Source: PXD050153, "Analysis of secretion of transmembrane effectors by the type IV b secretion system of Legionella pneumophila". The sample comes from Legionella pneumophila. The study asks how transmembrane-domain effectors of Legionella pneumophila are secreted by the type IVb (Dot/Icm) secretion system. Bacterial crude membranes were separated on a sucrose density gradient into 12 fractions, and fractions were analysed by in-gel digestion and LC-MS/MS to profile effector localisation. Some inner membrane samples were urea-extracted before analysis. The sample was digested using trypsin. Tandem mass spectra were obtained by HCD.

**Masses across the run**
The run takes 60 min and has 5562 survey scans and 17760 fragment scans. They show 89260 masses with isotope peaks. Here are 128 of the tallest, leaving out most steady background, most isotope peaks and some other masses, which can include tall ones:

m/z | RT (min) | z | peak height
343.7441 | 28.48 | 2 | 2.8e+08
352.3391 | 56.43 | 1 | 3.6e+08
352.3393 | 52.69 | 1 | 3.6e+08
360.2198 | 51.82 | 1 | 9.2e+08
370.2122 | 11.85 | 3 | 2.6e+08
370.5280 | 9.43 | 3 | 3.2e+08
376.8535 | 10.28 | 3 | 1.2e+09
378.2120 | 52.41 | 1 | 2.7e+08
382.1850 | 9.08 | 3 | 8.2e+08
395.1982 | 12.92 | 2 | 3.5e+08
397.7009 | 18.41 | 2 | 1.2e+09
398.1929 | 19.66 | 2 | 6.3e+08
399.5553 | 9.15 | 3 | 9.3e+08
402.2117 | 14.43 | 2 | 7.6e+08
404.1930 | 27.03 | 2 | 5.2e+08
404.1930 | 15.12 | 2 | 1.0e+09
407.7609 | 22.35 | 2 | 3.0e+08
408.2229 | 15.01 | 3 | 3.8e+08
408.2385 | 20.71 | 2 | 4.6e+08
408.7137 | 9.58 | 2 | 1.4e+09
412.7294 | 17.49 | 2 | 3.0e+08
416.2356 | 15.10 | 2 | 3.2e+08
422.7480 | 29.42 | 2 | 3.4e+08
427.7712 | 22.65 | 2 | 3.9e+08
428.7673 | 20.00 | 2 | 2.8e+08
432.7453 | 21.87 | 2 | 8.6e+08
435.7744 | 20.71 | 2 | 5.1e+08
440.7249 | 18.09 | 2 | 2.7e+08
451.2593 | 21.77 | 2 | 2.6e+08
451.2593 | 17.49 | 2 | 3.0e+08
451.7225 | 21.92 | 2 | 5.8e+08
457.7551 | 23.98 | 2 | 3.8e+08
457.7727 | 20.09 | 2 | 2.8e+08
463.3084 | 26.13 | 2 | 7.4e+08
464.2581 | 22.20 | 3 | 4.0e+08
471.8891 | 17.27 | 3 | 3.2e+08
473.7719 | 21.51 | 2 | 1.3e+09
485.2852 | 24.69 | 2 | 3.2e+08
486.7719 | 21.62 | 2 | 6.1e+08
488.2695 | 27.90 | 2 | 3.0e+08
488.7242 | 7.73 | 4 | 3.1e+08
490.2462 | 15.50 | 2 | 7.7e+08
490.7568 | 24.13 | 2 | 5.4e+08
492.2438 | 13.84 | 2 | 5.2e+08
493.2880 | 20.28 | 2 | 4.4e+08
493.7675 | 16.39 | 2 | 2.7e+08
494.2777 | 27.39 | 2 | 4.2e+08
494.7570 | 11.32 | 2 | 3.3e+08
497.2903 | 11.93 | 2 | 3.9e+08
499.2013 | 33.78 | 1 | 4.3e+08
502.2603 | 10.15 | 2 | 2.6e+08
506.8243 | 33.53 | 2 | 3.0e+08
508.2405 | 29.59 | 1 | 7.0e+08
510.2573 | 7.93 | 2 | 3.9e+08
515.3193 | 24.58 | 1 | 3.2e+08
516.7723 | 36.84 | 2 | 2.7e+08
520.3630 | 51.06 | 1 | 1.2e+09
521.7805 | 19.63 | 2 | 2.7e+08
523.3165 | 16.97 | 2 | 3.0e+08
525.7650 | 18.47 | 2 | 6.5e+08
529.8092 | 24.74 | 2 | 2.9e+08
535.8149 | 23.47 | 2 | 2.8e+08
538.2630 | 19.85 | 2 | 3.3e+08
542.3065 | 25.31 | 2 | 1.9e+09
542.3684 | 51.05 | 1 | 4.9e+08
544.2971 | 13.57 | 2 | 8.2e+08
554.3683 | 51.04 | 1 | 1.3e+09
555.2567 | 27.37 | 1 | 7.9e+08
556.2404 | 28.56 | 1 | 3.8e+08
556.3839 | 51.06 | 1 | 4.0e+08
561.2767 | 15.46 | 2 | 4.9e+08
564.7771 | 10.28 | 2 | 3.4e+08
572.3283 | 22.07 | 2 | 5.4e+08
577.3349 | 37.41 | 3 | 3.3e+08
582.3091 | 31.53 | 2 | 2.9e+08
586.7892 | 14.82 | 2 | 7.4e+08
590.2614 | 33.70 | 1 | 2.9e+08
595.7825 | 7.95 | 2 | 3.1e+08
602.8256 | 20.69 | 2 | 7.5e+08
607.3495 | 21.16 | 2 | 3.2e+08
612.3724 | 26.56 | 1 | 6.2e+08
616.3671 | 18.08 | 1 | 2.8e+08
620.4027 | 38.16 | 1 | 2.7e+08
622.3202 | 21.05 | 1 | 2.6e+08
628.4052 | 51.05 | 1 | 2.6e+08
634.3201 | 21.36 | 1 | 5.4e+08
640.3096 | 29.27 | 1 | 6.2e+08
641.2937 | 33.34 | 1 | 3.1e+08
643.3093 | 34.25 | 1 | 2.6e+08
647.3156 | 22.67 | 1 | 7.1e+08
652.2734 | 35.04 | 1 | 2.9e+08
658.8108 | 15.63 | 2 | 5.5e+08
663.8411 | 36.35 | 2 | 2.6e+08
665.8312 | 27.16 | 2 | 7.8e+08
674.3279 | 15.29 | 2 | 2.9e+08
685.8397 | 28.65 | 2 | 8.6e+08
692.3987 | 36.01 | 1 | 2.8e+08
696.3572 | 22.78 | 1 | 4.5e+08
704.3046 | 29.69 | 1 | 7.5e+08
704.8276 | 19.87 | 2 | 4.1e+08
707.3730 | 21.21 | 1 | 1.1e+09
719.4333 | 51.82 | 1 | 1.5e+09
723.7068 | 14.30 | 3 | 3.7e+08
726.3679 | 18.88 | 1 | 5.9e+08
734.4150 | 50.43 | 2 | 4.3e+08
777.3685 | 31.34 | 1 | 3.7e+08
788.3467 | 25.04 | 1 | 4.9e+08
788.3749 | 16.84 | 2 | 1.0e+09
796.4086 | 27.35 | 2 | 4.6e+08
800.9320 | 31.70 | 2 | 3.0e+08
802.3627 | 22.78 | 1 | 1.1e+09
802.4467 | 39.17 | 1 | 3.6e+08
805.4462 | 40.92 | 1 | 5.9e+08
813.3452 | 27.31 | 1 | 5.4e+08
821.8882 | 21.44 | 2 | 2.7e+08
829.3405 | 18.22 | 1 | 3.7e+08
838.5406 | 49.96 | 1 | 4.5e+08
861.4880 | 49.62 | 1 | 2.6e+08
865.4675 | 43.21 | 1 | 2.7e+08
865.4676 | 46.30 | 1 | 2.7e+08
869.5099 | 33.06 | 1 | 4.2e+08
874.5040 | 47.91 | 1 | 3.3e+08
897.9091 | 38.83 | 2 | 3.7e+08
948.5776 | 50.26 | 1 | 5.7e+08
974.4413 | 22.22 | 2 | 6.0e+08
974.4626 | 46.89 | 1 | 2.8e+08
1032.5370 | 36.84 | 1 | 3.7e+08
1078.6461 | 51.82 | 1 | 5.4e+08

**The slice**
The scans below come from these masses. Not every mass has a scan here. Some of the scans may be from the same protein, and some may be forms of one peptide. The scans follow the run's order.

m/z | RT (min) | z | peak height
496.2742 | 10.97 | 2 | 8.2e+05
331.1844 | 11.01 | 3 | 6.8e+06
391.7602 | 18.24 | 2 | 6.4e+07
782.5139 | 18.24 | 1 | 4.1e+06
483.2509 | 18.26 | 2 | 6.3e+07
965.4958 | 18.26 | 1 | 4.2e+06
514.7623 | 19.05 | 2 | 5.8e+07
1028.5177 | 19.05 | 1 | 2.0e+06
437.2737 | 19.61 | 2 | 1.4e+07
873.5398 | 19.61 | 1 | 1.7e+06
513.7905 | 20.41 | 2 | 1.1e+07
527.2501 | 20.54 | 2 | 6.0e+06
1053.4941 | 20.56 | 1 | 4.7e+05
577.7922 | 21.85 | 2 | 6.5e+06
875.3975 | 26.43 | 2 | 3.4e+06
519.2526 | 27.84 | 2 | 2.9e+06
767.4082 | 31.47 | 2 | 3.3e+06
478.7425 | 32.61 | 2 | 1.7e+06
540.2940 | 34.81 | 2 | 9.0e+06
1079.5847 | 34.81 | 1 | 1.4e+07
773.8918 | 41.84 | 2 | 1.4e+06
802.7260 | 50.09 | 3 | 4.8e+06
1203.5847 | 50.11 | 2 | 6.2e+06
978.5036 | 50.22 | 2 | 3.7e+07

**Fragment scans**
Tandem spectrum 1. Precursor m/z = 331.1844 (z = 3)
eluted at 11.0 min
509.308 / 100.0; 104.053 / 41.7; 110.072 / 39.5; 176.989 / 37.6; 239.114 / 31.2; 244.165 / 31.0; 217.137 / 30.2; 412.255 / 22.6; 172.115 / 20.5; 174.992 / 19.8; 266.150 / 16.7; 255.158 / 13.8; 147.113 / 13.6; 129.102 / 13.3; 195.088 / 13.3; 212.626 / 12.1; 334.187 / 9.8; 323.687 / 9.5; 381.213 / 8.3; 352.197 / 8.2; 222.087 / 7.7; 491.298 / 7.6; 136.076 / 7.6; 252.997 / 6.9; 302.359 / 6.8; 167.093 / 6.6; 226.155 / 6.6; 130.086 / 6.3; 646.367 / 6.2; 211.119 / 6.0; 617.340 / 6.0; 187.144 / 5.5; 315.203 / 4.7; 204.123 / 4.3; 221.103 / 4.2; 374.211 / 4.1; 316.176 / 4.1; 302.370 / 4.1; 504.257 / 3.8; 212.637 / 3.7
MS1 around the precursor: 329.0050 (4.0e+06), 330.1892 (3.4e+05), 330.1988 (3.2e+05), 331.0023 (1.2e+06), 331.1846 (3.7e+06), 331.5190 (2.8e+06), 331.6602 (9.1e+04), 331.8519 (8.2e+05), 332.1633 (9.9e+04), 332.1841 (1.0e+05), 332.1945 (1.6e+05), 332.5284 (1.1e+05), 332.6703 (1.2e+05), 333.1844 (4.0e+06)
Annotation: 147.113 [y1 +K] | 244.165 [y2 +P] | 315.203 [y3 +A] | 412.255 [y4 +P] | 509.308 [y5 +P] | 255.158 [y5²⁺] | 646.367 [y6 +H] | 323.687 [y6²⁺] | 374.211 [y7²⁺ +T] | 129.102 [y1-H2O] | 130.086 [y1-NH3] | 226.155 [y2-H2O] | 217.137 [a2] | 211.119 [internal TH-CO] | 221.103 [internal TH-H2O] | 239.114 [internal TH] | 266.150 [internal PPA] | 334.187 [internal ITH-H2O] | 352.197 [internal ITH] | 104.053 [imm. M] | 110.072 [imm. H]
Matches:
1. MITHPPAPK [confident]

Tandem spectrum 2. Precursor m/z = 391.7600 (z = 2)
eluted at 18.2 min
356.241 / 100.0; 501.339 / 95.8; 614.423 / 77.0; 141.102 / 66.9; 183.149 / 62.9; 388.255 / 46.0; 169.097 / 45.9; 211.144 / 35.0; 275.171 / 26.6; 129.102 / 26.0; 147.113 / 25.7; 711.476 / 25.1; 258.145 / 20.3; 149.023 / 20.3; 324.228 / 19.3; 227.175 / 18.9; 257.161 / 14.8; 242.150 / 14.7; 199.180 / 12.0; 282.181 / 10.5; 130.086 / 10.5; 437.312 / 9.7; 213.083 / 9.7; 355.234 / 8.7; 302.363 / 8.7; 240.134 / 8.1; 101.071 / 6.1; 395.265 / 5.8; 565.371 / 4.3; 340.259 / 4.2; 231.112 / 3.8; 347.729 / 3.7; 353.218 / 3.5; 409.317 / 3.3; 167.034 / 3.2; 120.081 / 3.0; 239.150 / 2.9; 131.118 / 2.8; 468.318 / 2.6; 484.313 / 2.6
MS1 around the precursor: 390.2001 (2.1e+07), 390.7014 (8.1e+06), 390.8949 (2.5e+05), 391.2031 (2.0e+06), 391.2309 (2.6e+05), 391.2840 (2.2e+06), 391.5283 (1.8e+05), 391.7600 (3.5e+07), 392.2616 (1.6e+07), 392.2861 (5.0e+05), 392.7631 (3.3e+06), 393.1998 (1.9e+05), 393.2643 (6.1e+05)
Annotation: 147.113 [y1 +K] | 275.171 [y2 +Q] | 388.255 [y3 +L] | 501.339 [y4 +I] | 614.423 [y5 +I] | 711.476 [y6 +P] | 356.241 [y6²⁺] | 169.097 [b2 +AP] | 282.181 [b3 +I] | 395.265 [b4 +I] | 129.102 [y1-H2O] | 130.086 [y1-NH3] | 257.161 [y2-H2O] | 258.145 [y2-NH3] | 484.313 [y4-NH3] | 347.729 [y6-NH3²⁺] | 141.102 [a2] | 183.149 [internal PI-CO] | 199.180 [internal II-CO] | 211.144 [internal PI] | 227.175 [internal II] | 242.150 [internal LQ] | 324.228 [internal PII] | 340.259 [internal IIL] | 355.234 [internal ILQ] | 437.312 [internal PIIL] | 468.318 [internal IILQ] | 565.371 [internal PIILQ] | 101.071 [imm. Q]
Matches:
1. APIILQK [confident]

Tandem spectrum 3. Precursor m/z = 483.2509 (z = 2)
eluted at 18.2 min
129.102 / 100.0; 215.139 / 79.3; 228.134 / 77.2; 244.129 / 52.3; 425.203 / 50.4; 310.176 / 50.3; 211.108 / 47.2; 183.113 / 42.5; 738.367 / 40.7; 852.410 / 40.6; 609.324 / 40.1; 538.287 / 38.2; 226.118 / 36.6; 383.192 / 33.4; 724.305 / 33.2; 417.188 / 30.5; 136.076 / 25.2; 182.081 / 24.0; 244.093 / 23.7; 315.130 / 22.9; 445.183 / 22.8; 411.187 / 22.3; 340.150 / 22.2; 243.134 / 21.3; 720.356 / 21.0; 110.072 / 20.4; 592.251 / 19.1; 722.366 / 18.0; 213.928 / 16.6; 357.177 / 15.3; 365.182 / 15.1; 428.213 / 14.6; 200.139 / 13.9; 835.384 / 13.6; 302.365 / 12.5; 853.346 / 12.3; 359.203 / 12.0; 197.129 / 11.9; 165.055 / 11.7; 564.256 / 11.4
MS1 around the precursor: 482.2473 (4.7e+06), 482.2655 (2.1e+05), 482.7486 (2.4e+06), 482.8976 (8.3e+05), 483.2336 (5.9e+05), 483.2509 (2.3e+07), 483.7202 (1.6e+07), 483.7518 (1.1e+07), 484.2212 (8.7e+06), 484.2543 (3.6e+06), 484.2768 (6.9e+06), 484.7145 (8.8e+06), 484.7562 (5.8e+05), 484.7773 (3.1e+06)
Annotation: 609.324 [y5] | 738.367 [y6 +E] | 852.410 [y7 +N] | 228.134 [b2 +IN] | 357.177 [b3 +E] | 720.356 [b6 +LYS] | 835.384 [y7-NH3] | 211.108 [b2-NH3] | 340.150 [b3-NH3] | 200.139 [a2] | 136.076 [imm. Y]
Matches:
1. INELYSIN [fairly confident]

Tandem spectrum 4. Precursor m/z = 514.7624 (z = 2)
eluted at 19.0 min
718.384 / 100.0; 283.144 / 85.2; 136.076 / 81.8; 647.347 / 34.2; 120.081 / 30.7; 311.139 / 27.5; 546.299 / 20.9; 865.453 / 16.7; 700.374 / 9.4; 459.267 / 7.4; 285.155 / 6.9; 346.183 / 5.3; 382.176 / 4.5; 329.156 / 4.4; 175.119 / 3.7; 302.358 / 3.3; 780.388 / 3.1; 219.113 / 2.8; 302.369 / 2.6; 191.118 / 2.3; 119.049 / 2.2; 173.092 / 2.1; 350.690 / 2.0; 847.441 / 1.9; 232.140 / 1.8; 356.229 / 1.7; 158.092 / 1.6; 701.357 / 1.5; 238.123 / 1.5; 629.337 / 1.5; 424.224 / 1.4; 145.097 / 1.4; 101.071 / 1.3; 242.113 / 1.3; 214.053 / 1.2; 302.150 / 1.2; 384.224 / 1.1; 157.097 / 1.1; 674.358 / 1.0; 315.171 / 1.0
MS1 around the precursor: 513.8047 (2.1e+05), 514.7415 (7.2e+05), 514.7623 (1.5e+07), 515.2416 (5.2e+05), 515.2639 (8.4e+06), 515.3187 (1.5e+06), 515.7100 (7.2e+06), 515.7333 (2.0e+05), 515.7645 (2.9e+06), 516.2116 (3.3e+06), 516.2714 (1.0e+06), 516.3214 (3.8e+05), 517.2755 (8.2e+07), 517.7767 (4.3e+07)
Annotation: 175.119 [y1 +R] | 232.140 [y2 +G] | 346.183 [y3 +N] | 459.267 [y4 +I] | 546.299 [y5 +S] | 647.347 [y6 +T] | 718.384 [y7 +A] | 865.453 [y8 +F] | 311.139 [b2 +YF] | 382.176 [b3 +A] | 158.092 [y1-NH3] | 329.156 [y3-NH3] | 629.337 [y6-H2O] | 315.171 [y6-H2O²⁺] | 700.374 [y7-H2O] | 701.357 [y7-NH3] | 350.690 [y7-H2O²⁺] | 847.441 [y8-H2O] | 424.224 [y8-H2O²⁺] | 283.144 [a2] | 145.097 [internal AT-CO] | 173.092 [internal AT] | 191.118 [internal FA-CO] | 219.113 [internal FA] | 285.155 [internal ING] | 120.081 [imm. F] | 136.076 [imm. Y]
Matches:
1. YFATSINGR [confident]

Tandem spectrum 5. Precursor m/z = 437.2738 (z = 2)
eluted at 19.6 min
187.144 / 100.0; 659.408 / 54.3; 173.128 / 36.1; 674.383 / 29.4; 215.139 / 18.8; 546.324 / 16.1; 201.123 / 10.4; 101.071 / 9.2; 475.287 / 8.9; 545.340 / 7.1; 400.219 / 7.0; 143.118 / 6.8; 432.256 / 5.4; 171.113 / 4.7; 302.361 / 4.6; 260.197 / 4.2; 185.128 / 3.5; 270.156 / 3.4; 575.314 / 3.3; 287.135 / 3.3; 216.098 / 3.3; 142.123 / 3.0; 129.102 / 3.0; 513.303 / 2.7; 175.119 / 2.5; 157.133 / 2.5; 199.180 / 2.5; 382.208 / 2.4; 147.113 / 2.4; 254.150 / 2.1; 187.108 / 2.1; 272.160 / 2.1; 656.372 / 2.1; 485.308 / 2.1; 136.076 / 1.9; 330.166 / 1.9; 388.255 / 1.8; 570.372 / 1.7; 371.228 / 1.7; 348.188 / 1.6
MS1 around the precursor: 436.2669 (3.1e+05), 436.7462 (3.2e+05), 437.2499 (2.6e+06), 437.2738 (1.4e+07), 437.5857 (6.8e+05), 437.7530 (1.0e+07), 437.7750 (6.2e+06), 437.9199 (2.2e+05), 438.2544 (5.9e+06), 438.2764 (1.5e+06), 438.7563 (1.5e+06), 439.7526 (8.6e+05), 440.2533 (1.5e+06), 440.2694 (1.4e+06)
Annotation: 147.113 [y1 +K] | 260.197 [y2 +L] | 388.255 [y3 +Q] | 475.287 [y4 +S] | 546.324 [y5 +A] | 659.408 [y6 +L] | 215.139 [b2 +TI] | 129.102 [y1-H2O] | 371.228 [y3-NH3] | 187.144 [a2] | 157.133 [internal LA-CO] | 185.128 [internal LA] | 216.098 [internal SQ] | 254.150 [internal LAS-H2O] | 272.160 [internal LAS] | 287.135 [internal ASQ] | 400.219 [internal LASQ] | 101.071 [imm. Q]
Matches:
1. TILASQLK [confident]

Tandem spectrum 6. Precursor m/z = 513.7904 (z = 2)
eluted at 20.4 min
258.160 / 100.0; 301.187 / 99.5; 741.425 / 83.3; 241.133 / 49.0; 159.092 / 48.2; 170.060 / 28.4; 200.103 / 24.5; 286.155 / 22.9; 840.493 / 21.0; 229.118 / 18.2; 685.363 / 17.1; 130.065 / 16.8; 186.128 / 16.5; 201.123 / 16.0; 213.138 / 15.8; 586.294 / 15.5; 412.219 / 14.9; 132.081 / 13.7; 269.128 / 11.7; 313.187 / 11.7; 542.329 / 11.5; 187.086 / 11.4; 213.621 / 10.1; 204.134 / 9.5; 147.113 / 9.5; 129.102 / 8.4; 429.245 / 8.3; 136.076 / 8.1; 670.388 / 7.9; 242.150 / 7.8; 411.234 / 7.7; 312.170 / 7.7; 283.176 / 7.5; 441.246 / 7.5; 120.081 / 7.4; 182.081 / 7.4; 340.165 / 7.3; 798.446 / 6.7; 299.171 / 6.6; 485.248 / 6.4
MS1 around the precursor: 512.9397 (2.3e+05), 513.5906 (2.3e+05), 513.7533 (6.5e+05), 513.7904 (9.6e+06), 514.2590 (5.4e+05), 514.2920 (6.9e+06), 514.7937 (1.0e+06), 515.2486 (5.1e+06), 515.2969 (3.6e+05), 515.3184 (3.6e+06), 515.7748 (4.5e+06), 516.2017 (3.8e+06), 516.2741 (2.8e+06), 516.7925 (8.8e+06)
Annotation: 147.113 [y1 +K] | 204.134 [y2 +G] | 301.187 [y3 +P] | 429.245 [y4 +Q] | 542.329 [y5 +I] | 670.388 [y6 +Q] | 741.425 [y7 +A] | 840.493 [y8 +V] | 286.155 [b2 +WV] | 485.248 [b4 +AQ] | 129.102 [y1-H2O] | 283.176 [y3-H2O] | 411.234 [y4-H2O] | 412.219 [y4-NH3] | 258.160 [a2] | 200.103 [internal AQ] | 242.150 [internal QI] | 299.171 [internal VAQ] | 313.187 [internal AQI] | 441.246 [internal AQIQ] | 159.092 [imm. W]
Matches:
1. WVAQIQPGK [confident]

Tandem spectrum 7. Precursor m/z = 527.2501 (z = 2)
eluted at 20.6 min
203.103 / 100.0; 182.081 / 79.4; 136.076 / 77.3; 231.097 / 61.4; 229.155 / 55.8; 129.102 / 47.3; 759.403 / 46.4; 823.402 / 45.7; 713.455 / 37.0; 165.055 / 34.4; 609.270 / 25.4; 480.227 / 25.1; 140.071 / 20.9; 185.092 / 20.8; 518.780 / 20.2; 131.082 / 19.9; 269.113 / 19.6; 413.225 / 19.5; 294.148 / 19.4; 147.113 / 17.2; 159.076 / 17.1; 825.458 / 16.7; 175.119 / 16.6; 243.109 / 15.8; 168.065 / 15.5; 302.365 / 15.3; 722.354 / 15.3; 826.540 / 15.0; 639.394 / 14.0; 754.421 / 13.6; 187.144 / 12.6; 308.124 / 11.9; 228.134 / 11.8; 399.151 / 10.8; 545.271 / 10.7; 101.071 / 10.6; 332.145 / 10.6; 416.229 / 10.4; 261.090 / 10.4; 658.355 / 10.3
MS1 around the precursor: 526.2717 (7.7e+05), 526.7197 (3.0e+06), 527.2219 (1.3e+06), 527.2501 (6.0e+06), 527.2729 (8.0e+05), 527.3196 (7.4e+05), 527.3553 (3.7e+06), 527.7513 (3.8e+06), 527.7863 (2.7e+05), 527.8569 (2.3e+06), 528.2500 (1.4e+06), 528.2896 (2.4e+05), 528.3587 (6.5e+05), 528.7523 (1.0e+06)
Annotation: 147.113 [y1 +K] | 294.148 [y2 +M[Oxidation]] | 480.227 [y3 +W] | 609.270 [y4 +E] | 722.354 [y5 +L] | 823.402 [y6 +T] | 231.097 [b2 +TE] | 332.145 [b3 +T] | 129.102 [y1-H2O] | 416.229 [y3-CH4SO] | 545.271 [y4-CH4SO] | 658.355 [y5-CH4SO] | 759.403 [y6-CH4SO] | 203.103 [a2]
Matches:
1. TETLEWM[Oxidation]K [confident]

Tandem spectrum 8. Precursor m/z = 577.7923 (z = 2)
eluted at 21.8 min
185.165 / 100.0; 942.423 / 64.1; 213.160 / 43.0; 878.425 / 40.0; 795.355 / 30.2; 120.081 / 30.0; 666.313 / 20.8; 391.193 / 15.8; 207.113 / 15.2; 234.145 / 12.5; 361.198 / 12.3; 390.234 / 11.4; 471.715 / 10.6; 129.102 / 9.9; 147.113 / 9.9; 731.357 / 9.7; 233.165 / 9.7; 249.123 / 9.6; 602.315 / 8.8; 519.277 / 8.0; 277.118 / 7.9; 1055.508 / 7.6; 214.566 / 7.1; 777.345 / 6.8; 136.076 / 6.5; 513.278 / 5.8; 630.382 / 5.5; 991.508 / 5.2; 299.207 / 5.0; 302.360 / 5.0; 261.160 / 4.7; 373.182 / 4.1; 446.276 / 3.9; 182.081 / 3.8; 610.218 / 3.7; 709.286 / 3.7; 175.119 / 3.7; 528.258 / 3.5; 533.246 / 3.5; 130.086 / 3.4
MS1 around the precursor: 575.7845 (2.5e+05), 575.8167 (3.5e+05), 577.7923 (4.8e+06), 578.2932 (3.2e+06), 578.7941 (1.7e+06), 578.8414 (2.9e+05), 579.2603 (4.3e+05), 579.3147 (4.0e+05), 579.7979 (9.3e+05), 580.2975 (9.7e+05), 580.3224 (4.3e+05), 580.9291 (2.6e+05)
Annotation: 147.113 [y1 +K] | 234.145 [y2 +S] | 390.234 [y4 +GV] | 519.277 [y5 +E] | 666.313 [y6 +M[Oxidation]] | 795.355 [y7 +E] | 942.423 [y8 +F] | 471.715 [y8²⁺] | 1055.508 [y9 +L] | 528.258 [y9²⁺] | 213.160 [b2 +VL] | 129.102 [y1-H2O] | 130.086 [y1-NH3] | 602.315 [y6-CH4SO] | 731.357 [y7-CH4SO] | 777.345 [y7-H2O] | 878.425 [y8-CH4SO] | 991.508 [y9-CH4SO] | 185.165 [a2] | 233.165 [internal LF-CO] | 249.123 [internal FE-CO] | 261.160 [internal LF] | 277.118 [internal FE] | 120.081 [imm. F]
Matches:
1. VLFEM[Oxidation]EGVSK [confident]

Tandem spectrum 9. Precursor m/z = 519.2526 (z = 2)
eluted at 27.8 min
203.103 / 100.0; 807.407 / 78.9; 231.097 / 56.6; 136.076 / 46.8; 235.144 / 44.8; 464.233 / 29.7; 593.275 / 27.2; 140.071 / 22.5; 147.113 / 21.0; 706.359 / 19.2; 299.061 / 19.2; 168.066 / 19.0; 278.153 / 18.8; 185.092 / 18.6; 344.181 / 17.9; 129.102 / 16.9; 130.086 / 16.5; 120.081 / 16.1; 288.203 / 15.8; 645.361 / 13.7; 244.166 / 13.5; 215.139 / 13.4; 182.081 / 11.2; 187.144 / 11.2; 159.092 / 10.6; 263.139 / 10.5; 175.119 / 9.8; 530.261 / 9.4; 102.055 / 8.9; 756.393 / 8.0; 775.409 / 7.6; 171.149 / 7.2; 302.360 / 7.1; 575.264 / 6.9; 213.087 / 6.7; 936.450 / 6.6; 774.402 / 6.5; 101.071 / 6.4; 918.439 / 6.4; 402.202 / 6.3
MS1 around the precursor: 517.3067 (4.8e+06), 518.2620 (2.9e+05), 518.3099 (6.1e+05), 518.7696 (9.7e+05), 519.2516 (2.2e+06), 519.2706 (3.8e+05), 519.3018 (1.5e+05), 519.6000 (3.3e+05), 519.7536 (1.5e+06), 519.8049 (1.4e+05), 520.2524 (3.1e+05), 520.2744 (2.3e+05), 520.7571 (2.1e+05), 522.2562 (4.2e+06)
Compared with scan 7, this peptide measures about 15.99 Da lighter. The peaks in common include that scan's b2 and y1. Moved by the same mass: scan 7's y2 to 278.153, y3 to 464.233, y4 to 593.275, y5 to 706.359, y6 to 807.407.
Annotation: 147.113 [y1 +K] | 278.153 [y2 +M] | 464.233 [y3 +W] | 593.275 [y4 +E] | 706.359 [y5 +L] | 807.407 [y6 +T] | 936.450 [y7 +E] | 231.097 [b2 +TE] | 129.102 [y1-H2O] | 130.086 [y1-NH3] | 575.264 [y4-H2O] | 918.439 [y7-H2O] | 213.087 [b2-H2O] | 203.103 [a2] | 187.144 [internal TL-CO] | 215.139 [internal TL] | 344.181 [internal ETL] | 530.261 [internal TLEW] | 102.055 [imm. E] | 159.092 [imm. W]
Matches:
1. TETLEWMK [confident]

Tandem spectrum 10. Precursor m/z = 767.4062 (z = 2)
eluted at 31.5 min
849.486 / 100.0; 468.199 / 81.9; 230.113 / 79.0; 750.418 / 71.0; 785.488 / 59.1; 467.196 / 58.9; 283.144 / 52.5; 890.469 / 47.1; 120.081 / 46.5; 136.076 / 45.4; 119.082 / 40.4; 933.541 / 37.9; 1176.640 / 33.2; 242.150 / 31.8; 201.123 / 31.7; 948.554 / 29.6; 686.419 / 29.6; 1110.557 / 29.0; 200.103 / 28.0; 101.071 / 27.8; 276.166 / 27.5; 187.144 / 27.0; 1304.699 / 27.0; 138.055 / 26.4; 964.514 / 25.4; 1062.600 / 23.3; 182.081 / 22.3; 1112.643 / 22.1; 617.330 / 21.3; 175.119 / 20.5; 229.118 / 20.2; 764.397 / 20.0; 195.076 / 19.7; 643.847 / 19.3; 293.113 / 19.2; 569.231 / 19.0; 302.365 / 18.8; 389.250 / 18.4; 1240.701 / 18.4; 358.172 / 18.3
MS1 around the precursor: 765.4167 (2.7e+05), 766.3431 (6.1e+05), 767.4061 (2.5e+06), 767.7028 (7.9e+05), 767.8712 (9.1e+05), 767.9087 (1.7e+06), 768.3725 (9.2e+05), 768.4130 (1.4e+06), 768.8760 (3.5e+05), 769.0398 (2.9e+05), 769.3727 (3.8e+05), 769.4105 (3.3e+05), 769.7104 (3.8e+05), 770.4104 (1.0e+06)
Annotation: 175.119 [y1 +R] | 276.166 [y2 +T] | 389.250 [y3 +I] | 750.418 [y6 +TM[Oxidation]L] | 849.486 [y7 +V] | 948.554 [y8 +V] | 1062.600 [y9 +N] | 1176.640 [y10 +N] | 1304.699 [y11 +Q] | 230.113 [b2 +TQ] | 358.172 [b3 +Q] | 686.419 [y6-CH4SO] | 785.488 [y7-CH4SO] | 1112.643 [y10-CH4SO] | 1240.701 [y11-CH4SO] | 643.847 [y11-H2O²⁺] | 569.231 [b5-NH3] | 101.071 [imm. Q]
Matches:
1. TQQNNVVTM[Oxidation]LITR [confident]

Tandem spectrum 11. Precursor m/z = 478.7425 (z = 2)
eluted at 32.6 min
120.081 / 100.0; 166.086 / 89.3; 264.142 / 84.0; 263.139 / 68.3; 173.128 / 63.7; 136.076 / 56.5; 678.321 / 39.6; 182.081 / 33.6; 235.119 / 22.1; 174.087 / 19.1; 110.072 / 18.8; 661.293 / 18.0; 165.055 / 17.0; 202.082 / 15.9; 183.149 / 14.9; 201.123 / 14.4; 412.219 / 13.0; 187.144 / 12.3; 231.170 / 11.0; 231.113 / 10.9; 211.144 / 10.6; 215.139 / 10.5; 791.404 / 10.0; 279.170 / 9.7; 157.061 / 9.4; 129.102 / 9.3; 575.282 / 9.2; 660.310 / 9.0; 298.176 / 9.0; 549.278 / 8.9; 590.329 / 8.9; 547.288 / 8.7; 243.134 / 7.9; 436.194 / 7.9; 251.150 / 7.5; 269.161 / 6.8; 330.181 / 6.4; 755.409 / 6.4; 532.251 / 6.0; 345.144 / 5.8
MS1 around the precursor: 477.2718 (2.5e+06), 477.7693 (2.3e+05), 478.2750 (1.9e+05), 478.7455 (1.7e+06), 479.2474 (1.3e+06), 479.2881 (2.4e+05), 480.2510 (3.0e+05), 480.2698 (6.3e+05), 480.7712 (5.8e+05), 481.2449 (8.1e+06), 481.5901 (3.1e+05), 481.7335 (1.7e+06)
Annotation: 166.086 [y1 +F] | 279.170 [y2 +I] | 755.409 [y6] | 202.082 [b2 +NS] | 436.194 [b4 +PH] | 549.278 [b5 +L] | 678.321 [b6 +E] | 791.404 [b7 +I] | 532.251 [b5-NH3] | 660.310 [b6-H2O] | 661.293 [b6-NH3] | 174.087 [a2] | 215.139 [internal LE-CO] | 235.119 [internal PH] | 243.134 [internal LE] | 251.150 [internal HL] | 590.329 [internal PHLEI] | 110.072 [imm. H] | 120.081 [imm. F]
Matches:
1. NSPHLEIF [fairly confident]

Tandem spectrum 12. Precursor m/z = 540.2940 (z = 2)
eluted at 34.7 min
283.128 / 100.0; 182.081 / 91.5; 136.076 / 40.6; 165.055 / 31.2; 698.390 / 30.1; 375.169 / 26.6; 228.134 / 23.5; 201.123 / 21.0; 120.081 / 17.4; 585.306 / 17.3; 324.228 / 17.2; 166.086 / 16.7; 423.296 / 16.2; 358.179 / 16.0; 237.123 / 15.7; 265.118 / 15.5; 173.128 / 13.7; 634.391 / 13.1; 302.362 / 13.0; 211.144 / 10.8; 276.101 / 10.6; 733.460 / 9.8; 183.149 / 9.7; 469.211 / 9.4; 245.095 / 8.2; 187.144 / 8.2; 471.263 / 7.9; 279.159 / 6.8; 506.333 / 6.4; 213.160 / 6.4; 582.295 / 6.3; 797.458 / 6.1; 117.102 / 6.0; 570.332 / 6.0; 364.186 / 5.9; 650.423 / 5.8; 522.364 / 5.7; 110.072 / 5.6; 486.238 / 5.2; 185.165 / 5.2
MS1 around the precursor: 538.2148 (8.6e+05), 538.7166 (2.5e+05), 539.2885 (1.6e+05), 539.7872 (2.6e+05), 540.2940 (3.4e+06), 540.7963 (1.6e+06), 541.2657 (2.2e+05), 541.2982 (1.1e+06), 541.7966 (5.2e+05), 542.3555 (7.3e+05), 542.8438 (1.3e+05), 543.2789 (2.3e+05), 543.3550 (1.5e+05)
Annotation: 182.081 [y1 +Y] | 283.128 [y2 +T] | 228.134 [b2 +VQ] | 375.169 [b3 +M[Oxidation]] | 585.306 [b5 +PI] | 698.390 [b6 +L] | 797.458 [b7 +V] | 265.118 [y2-H2O] | 364.186 [y3-H2O] | 634.391 [b6-CH4SO] | 733.460 [b7-CH4SO] | 173.128 [internal VT-CO] | 183.149 [internal PI-CO] | 185.165 [internal LV-CO] | 201.123 [internal VT] | 211.144 [internal PI] | 213.160 [internal LV] | 245.095 [internal M[Oxidation]P] | 276.101 [internal QM[Oxidation]] | 324.228 [internal PIL] | 358.179 [internal M[Oxidation]PI] | 423.296 [internal PILV] | 471.263 [internal M[Oxidation]PIL] | 486.238 [internal QM[Oxidation]PI] | 136.076 [imm. Y]
Matches:
1. VQM[Oxidation]PILVTY [confident]

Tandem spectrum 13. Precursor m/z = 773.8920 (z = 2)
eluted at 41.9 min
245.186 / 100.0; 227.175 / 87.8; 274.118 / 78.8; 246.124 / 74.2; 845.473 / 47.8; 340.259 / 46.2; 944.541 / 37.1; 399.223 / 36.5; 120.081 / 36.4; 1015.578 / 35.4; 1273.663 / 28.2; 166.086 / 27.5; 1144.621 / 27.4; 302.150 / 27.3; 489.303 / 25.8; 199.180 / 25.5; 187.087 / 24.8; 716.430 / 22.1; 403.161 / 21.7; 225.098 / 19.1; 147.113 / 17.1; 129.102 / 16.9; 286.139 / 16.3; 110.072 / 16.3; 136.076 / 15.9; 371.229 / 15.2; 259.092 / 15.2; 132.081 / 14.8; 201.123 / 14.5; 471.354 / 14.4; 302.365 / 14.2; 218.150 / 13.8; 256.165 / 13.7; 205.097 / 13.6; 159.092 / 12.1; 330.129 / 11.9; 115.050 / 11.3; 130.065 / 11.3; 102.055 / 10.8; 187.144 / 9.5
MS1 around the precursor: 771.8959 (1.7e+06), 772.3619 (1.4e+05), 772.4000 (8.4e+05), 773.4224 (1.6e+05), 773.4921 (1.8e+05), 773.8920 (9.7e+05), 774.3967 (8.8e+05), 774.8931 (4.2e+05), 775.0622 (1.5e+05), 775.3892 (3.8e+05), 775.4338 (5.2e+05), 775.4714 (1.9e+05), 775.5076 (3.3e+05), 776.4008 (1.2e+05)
Annotation: 147.113 [y1 +K] | 218.150 [y2 +A] | 489.303 [y5 +GTI] | 716.430 [y7 +NL] | 845.473 [y8 +E] | 944.541 [y9 +V] | 1015.578 [y10 +A] | 1144.621 [y11 +E] | 1273.663 [y12 +E] | 274.118 [b2 +SW] | 403.161 [b3 +E] | 129.102 [y1-H2O] | 201.123 [y2-NH3] | 246.124 [a2] | 259.092 [internal EE] | 330.129 [internal EEA] | 102.055 [imm. E] | 159.092 [imm. W]
Matches:
1. SWEEAVENLGTIAK [confident]

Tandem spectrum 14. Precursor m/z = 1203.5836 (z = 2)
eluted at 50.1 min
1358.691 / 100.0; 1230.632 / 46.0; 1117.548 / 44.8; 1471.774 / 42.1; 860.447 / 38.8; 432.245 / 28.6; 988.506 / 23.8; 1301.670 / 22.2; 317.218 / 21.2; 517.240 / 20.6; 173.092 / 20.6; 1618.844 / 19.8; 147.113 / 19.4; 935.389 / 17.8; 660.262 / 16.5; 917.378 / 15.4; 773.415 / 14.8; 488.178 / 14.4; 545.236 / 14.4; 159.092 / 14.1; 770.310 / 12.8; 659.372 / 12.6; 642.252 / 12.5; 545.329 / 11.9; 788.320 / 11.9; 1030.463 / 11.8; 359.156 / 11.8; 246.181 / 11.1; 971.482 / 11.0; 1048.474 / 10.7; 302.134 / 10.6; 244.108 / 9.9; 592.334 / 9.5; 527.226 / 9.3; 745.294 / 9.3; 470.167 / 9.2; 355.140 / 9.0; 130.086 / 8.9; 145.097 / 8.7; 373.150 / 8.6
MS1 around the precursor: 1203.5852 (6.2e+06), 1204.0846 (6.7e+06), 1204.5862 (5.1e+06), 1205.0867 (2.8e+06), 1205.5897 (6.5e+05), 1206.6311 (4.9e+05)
Annotation: 147.113 [y1 +K] | 246.181 [y2 +V] | 317.218 [y3 +A] | 432.245 [y4 +D] | 545.329 [y5 +L] | 659.372 [y6 +N] | 773.415 [y7 +N] | 860.447 [y8 +S] | 988.506 [y9 +Q] | 1117.548 [y10 +E] | 1230.632 [y11 +L] | 1301.670 [y12 +A] | 1358.691 [y13 +G] | 1471.774 [y14 +L] | 1618.844 [y15 +F] | 173.092 [b2 +TA] | 302.134 [b3 +E] | 359.156 [b4 +G] | 545.236 [b5 +W] | 660.262 [b6 +D] | 788.320 [b7 +Q] | 935.389 [b8 +F] | 1048.474 [b9 +L] | 130.086 [y1-NH3] | 971.482 [y9-NH3] | 527.226 [b5-H2O] | 642.252 [b6-H2O] | 770.310 [b7-H2O] | 917.378 [b8-H2O] | 1030.463 [b9-H2O] | 145.097 [a2] | 517.240 [a5] | 244.108 [internal GW] | 355.140 [internal EGW-H2O] | 373.150 [internal EGW] | 488.178 [internal EGWD] | 159.092 [imm. W]
Matches:
1. TAEGWDQFLGALEQSNNLDAVK [confident]

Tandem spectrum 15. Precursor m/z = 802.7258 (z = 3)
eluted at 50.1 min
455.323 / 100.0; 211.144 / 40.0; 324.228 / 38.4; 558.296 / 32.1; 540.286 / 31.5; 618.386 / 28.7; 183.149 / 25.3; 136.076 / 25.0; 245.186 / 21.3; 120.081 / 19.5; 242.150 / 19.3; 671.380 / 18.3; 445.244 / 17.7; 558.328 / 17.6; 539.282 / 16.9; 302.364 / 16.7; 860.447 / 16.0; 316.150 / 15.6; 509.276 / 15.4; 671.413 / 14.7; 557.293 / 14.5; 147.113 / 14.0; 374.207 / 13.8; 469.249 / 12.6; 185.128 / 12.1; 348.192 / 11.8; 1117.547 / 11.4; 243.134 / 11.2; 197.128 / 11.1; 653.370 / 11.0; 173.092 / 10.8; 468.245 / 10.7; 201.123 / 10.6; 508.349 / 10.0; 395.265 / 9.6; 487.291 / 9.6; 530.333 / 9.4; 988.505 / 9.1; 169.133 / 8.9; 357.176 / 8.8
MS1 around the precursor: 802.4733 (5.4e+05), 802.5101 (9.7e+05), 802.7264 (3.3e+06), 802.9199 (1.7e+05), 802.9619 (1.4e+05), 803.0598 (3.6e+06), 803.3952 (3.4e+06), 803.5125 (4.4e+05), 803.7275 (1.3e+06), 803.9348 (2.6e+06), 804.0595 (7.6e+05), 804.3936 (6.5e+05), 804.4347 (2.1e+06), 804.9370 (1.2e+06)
The same neutral mass as scan 14, at another charge and at about the same time. The peaks in common include that scan's b2, y1, y8, y9 and y10.
Annotation: 147.113 [y1 +K] | 860.447 [y8] | 988.505 [y9 +Q] | 1117.547 [y10 +E] | 173.092 [b2 +TA] | 120.081 [imm. F]
Matches:
1. TAEGWDQFLGALEQSNNLDAVK [tentative]

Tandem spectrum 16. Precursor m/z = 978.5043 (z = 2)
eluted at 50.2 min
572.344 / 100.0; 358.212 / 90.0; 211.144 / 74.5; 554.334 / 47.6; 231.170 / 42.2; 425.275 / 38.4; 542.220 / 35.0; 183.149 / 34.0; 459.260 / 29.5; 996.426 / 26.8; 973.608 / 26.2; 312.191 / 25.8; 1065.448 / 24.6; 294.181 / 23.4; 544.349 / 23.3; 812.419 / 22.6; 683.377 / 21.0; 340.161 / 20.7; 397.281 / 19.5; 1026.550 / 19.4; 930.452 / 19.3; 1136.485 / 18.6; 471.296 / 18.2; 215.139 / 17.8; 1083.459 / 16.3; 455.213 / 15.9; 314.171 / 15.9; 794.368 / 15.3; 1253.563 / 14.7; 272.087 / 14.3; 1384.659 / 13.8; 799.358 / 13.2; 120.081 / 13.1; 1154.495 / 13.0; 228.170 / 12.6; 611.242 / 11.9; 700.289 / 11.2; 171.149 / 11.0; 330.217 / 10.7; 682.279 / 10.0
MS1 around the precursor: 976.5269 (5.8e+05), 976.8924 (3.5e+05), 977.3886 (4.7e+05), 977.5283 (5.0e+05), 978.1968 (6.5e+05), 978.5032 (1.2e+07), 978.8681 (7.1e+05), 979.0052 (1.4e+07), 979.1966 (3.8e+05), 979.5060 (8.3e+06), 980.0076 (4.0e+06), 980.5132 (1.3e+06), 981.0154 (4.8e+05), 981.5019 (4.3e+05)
Annotation: 231.170 [y2 +VL] | 930.452 [y9] | 1384.659 [y13] | 215.139 [b2 +IT] | 312.191 [b3 +P] | 425.275 [b4 +L] | 572.344 [b5 +F] | 1026.550 [b9] | 294.181 [b3-H2O] | 554.334 [b5-H2O] | 397.281 [a4] | 544.349 [a5] | 340.161 [internal PNQ] | 358.212 [internal PLF] | 455.213 [internal PLDE] | 459.260 [internal TPLF] | 471.296 [internal LFPL] | 542.220 [internal PNQSD] | 683.377 [internal PLFPLD] | 120.081 [imm. F]
Matches:
1. ITPLFPLDEPNQSDSAVL [fairly confident]

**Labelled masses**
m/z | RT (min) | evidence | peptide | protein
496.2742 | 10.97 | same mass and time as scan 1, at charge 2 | MITHPPAPK | icmL
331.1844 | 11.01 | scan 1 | MITHPPAPK | icmL
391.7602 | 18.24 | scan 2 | APIILQK | icmL
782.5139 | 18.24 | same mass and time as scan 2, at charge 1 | APIILQK | icmL
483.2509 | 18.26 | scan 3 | INELYSIN | General secretion pathway protein GspM (A0A2S6EYL8)
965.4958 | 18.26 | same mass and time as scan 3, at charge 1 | INELYSIN | General secretion pathway protein GspM (A0A2S6EYL8)
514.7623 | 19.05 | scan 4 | YFATSINGR | icmL
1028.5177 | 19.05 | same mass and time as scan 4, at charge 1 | YFATSINGR | icmL
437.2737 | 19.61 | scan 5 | TILASQLK | General secretion pathway protein GspM (A0A2S6EYL8)
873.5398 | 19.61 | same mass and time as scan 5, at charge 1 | TILASQLK | General secretion pathway protein GspM (A0A2S6EYL8)
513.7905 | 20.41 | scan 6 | WVAQIQPGK | rplP
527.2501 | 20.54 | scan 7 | TETLEWM[Oxidation]K | General secretion pathway protein GspM (A0A2S6EYL8)
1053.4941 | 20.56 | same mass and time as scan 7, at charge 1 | TETLEWM[Oxidation]K | General secretion pathway protein GspM (A0A2S6EYL8)
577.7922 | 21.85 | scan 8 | VLFEM[Oxidation]EGVSK | rplP
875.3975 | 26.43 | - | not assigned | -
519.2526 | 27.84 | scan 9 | TETLEWMK | General secretion pathway protein GspM (A0A2S6EYL8)
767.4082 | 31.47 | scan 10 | TQQNNVVTM[Oxidation]LITR | icmL
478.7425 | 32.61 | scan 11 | NSPHLEIF | htpG
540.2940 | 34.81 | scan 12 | VQM[Oxidation]PILVTY | icmL
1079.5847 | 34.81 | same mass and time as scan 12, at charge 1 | VQM[Oxidation]PILVTY | icmL
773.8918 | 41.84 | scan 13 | SWEEAVENLGTIAK | htpG
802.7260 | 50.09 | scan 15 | TAEGWDQFLGALEQSNNLDAVK (uncertain) | icmL, if the peptide is right
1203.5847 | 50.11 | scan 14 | TAEGWDQFLGALEQSNNLDAVK | icmL
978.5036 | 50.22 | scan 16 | ITPLFPLDEPNQSDSAVL | icmL

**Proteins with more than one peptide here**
- Scans 1, 2, 4, 10, 12, 14 and 16: 7 peptides of IcmL protein (icmL, Q6QFU5). These scans cover residues 44-79, 109-130, 143-149, 160-168 and 175-187 of its 212 residues. Scan 15 may belong here too.
- Scans 3, 5, 7 and 9: 3 peptides of General secretion pathway protein GspM (C3928_09435, A0A2S6EYL8). These scans cover residues 51-58, 80-87 and 125-132 of its 156 residues.
- Scans 6 and 8: 2 peptides of Large ribosomal subunit protein uL16 (rplP, Q5ZYN6). These scans cover residues 93-111 of its 137 residues.
- Scans 11 and 13: 2 peptides of Chaperone protein HtpG (htpG, Q5ZVS1). These scans cover residues 87-100 and 443-450 of its 623 residues.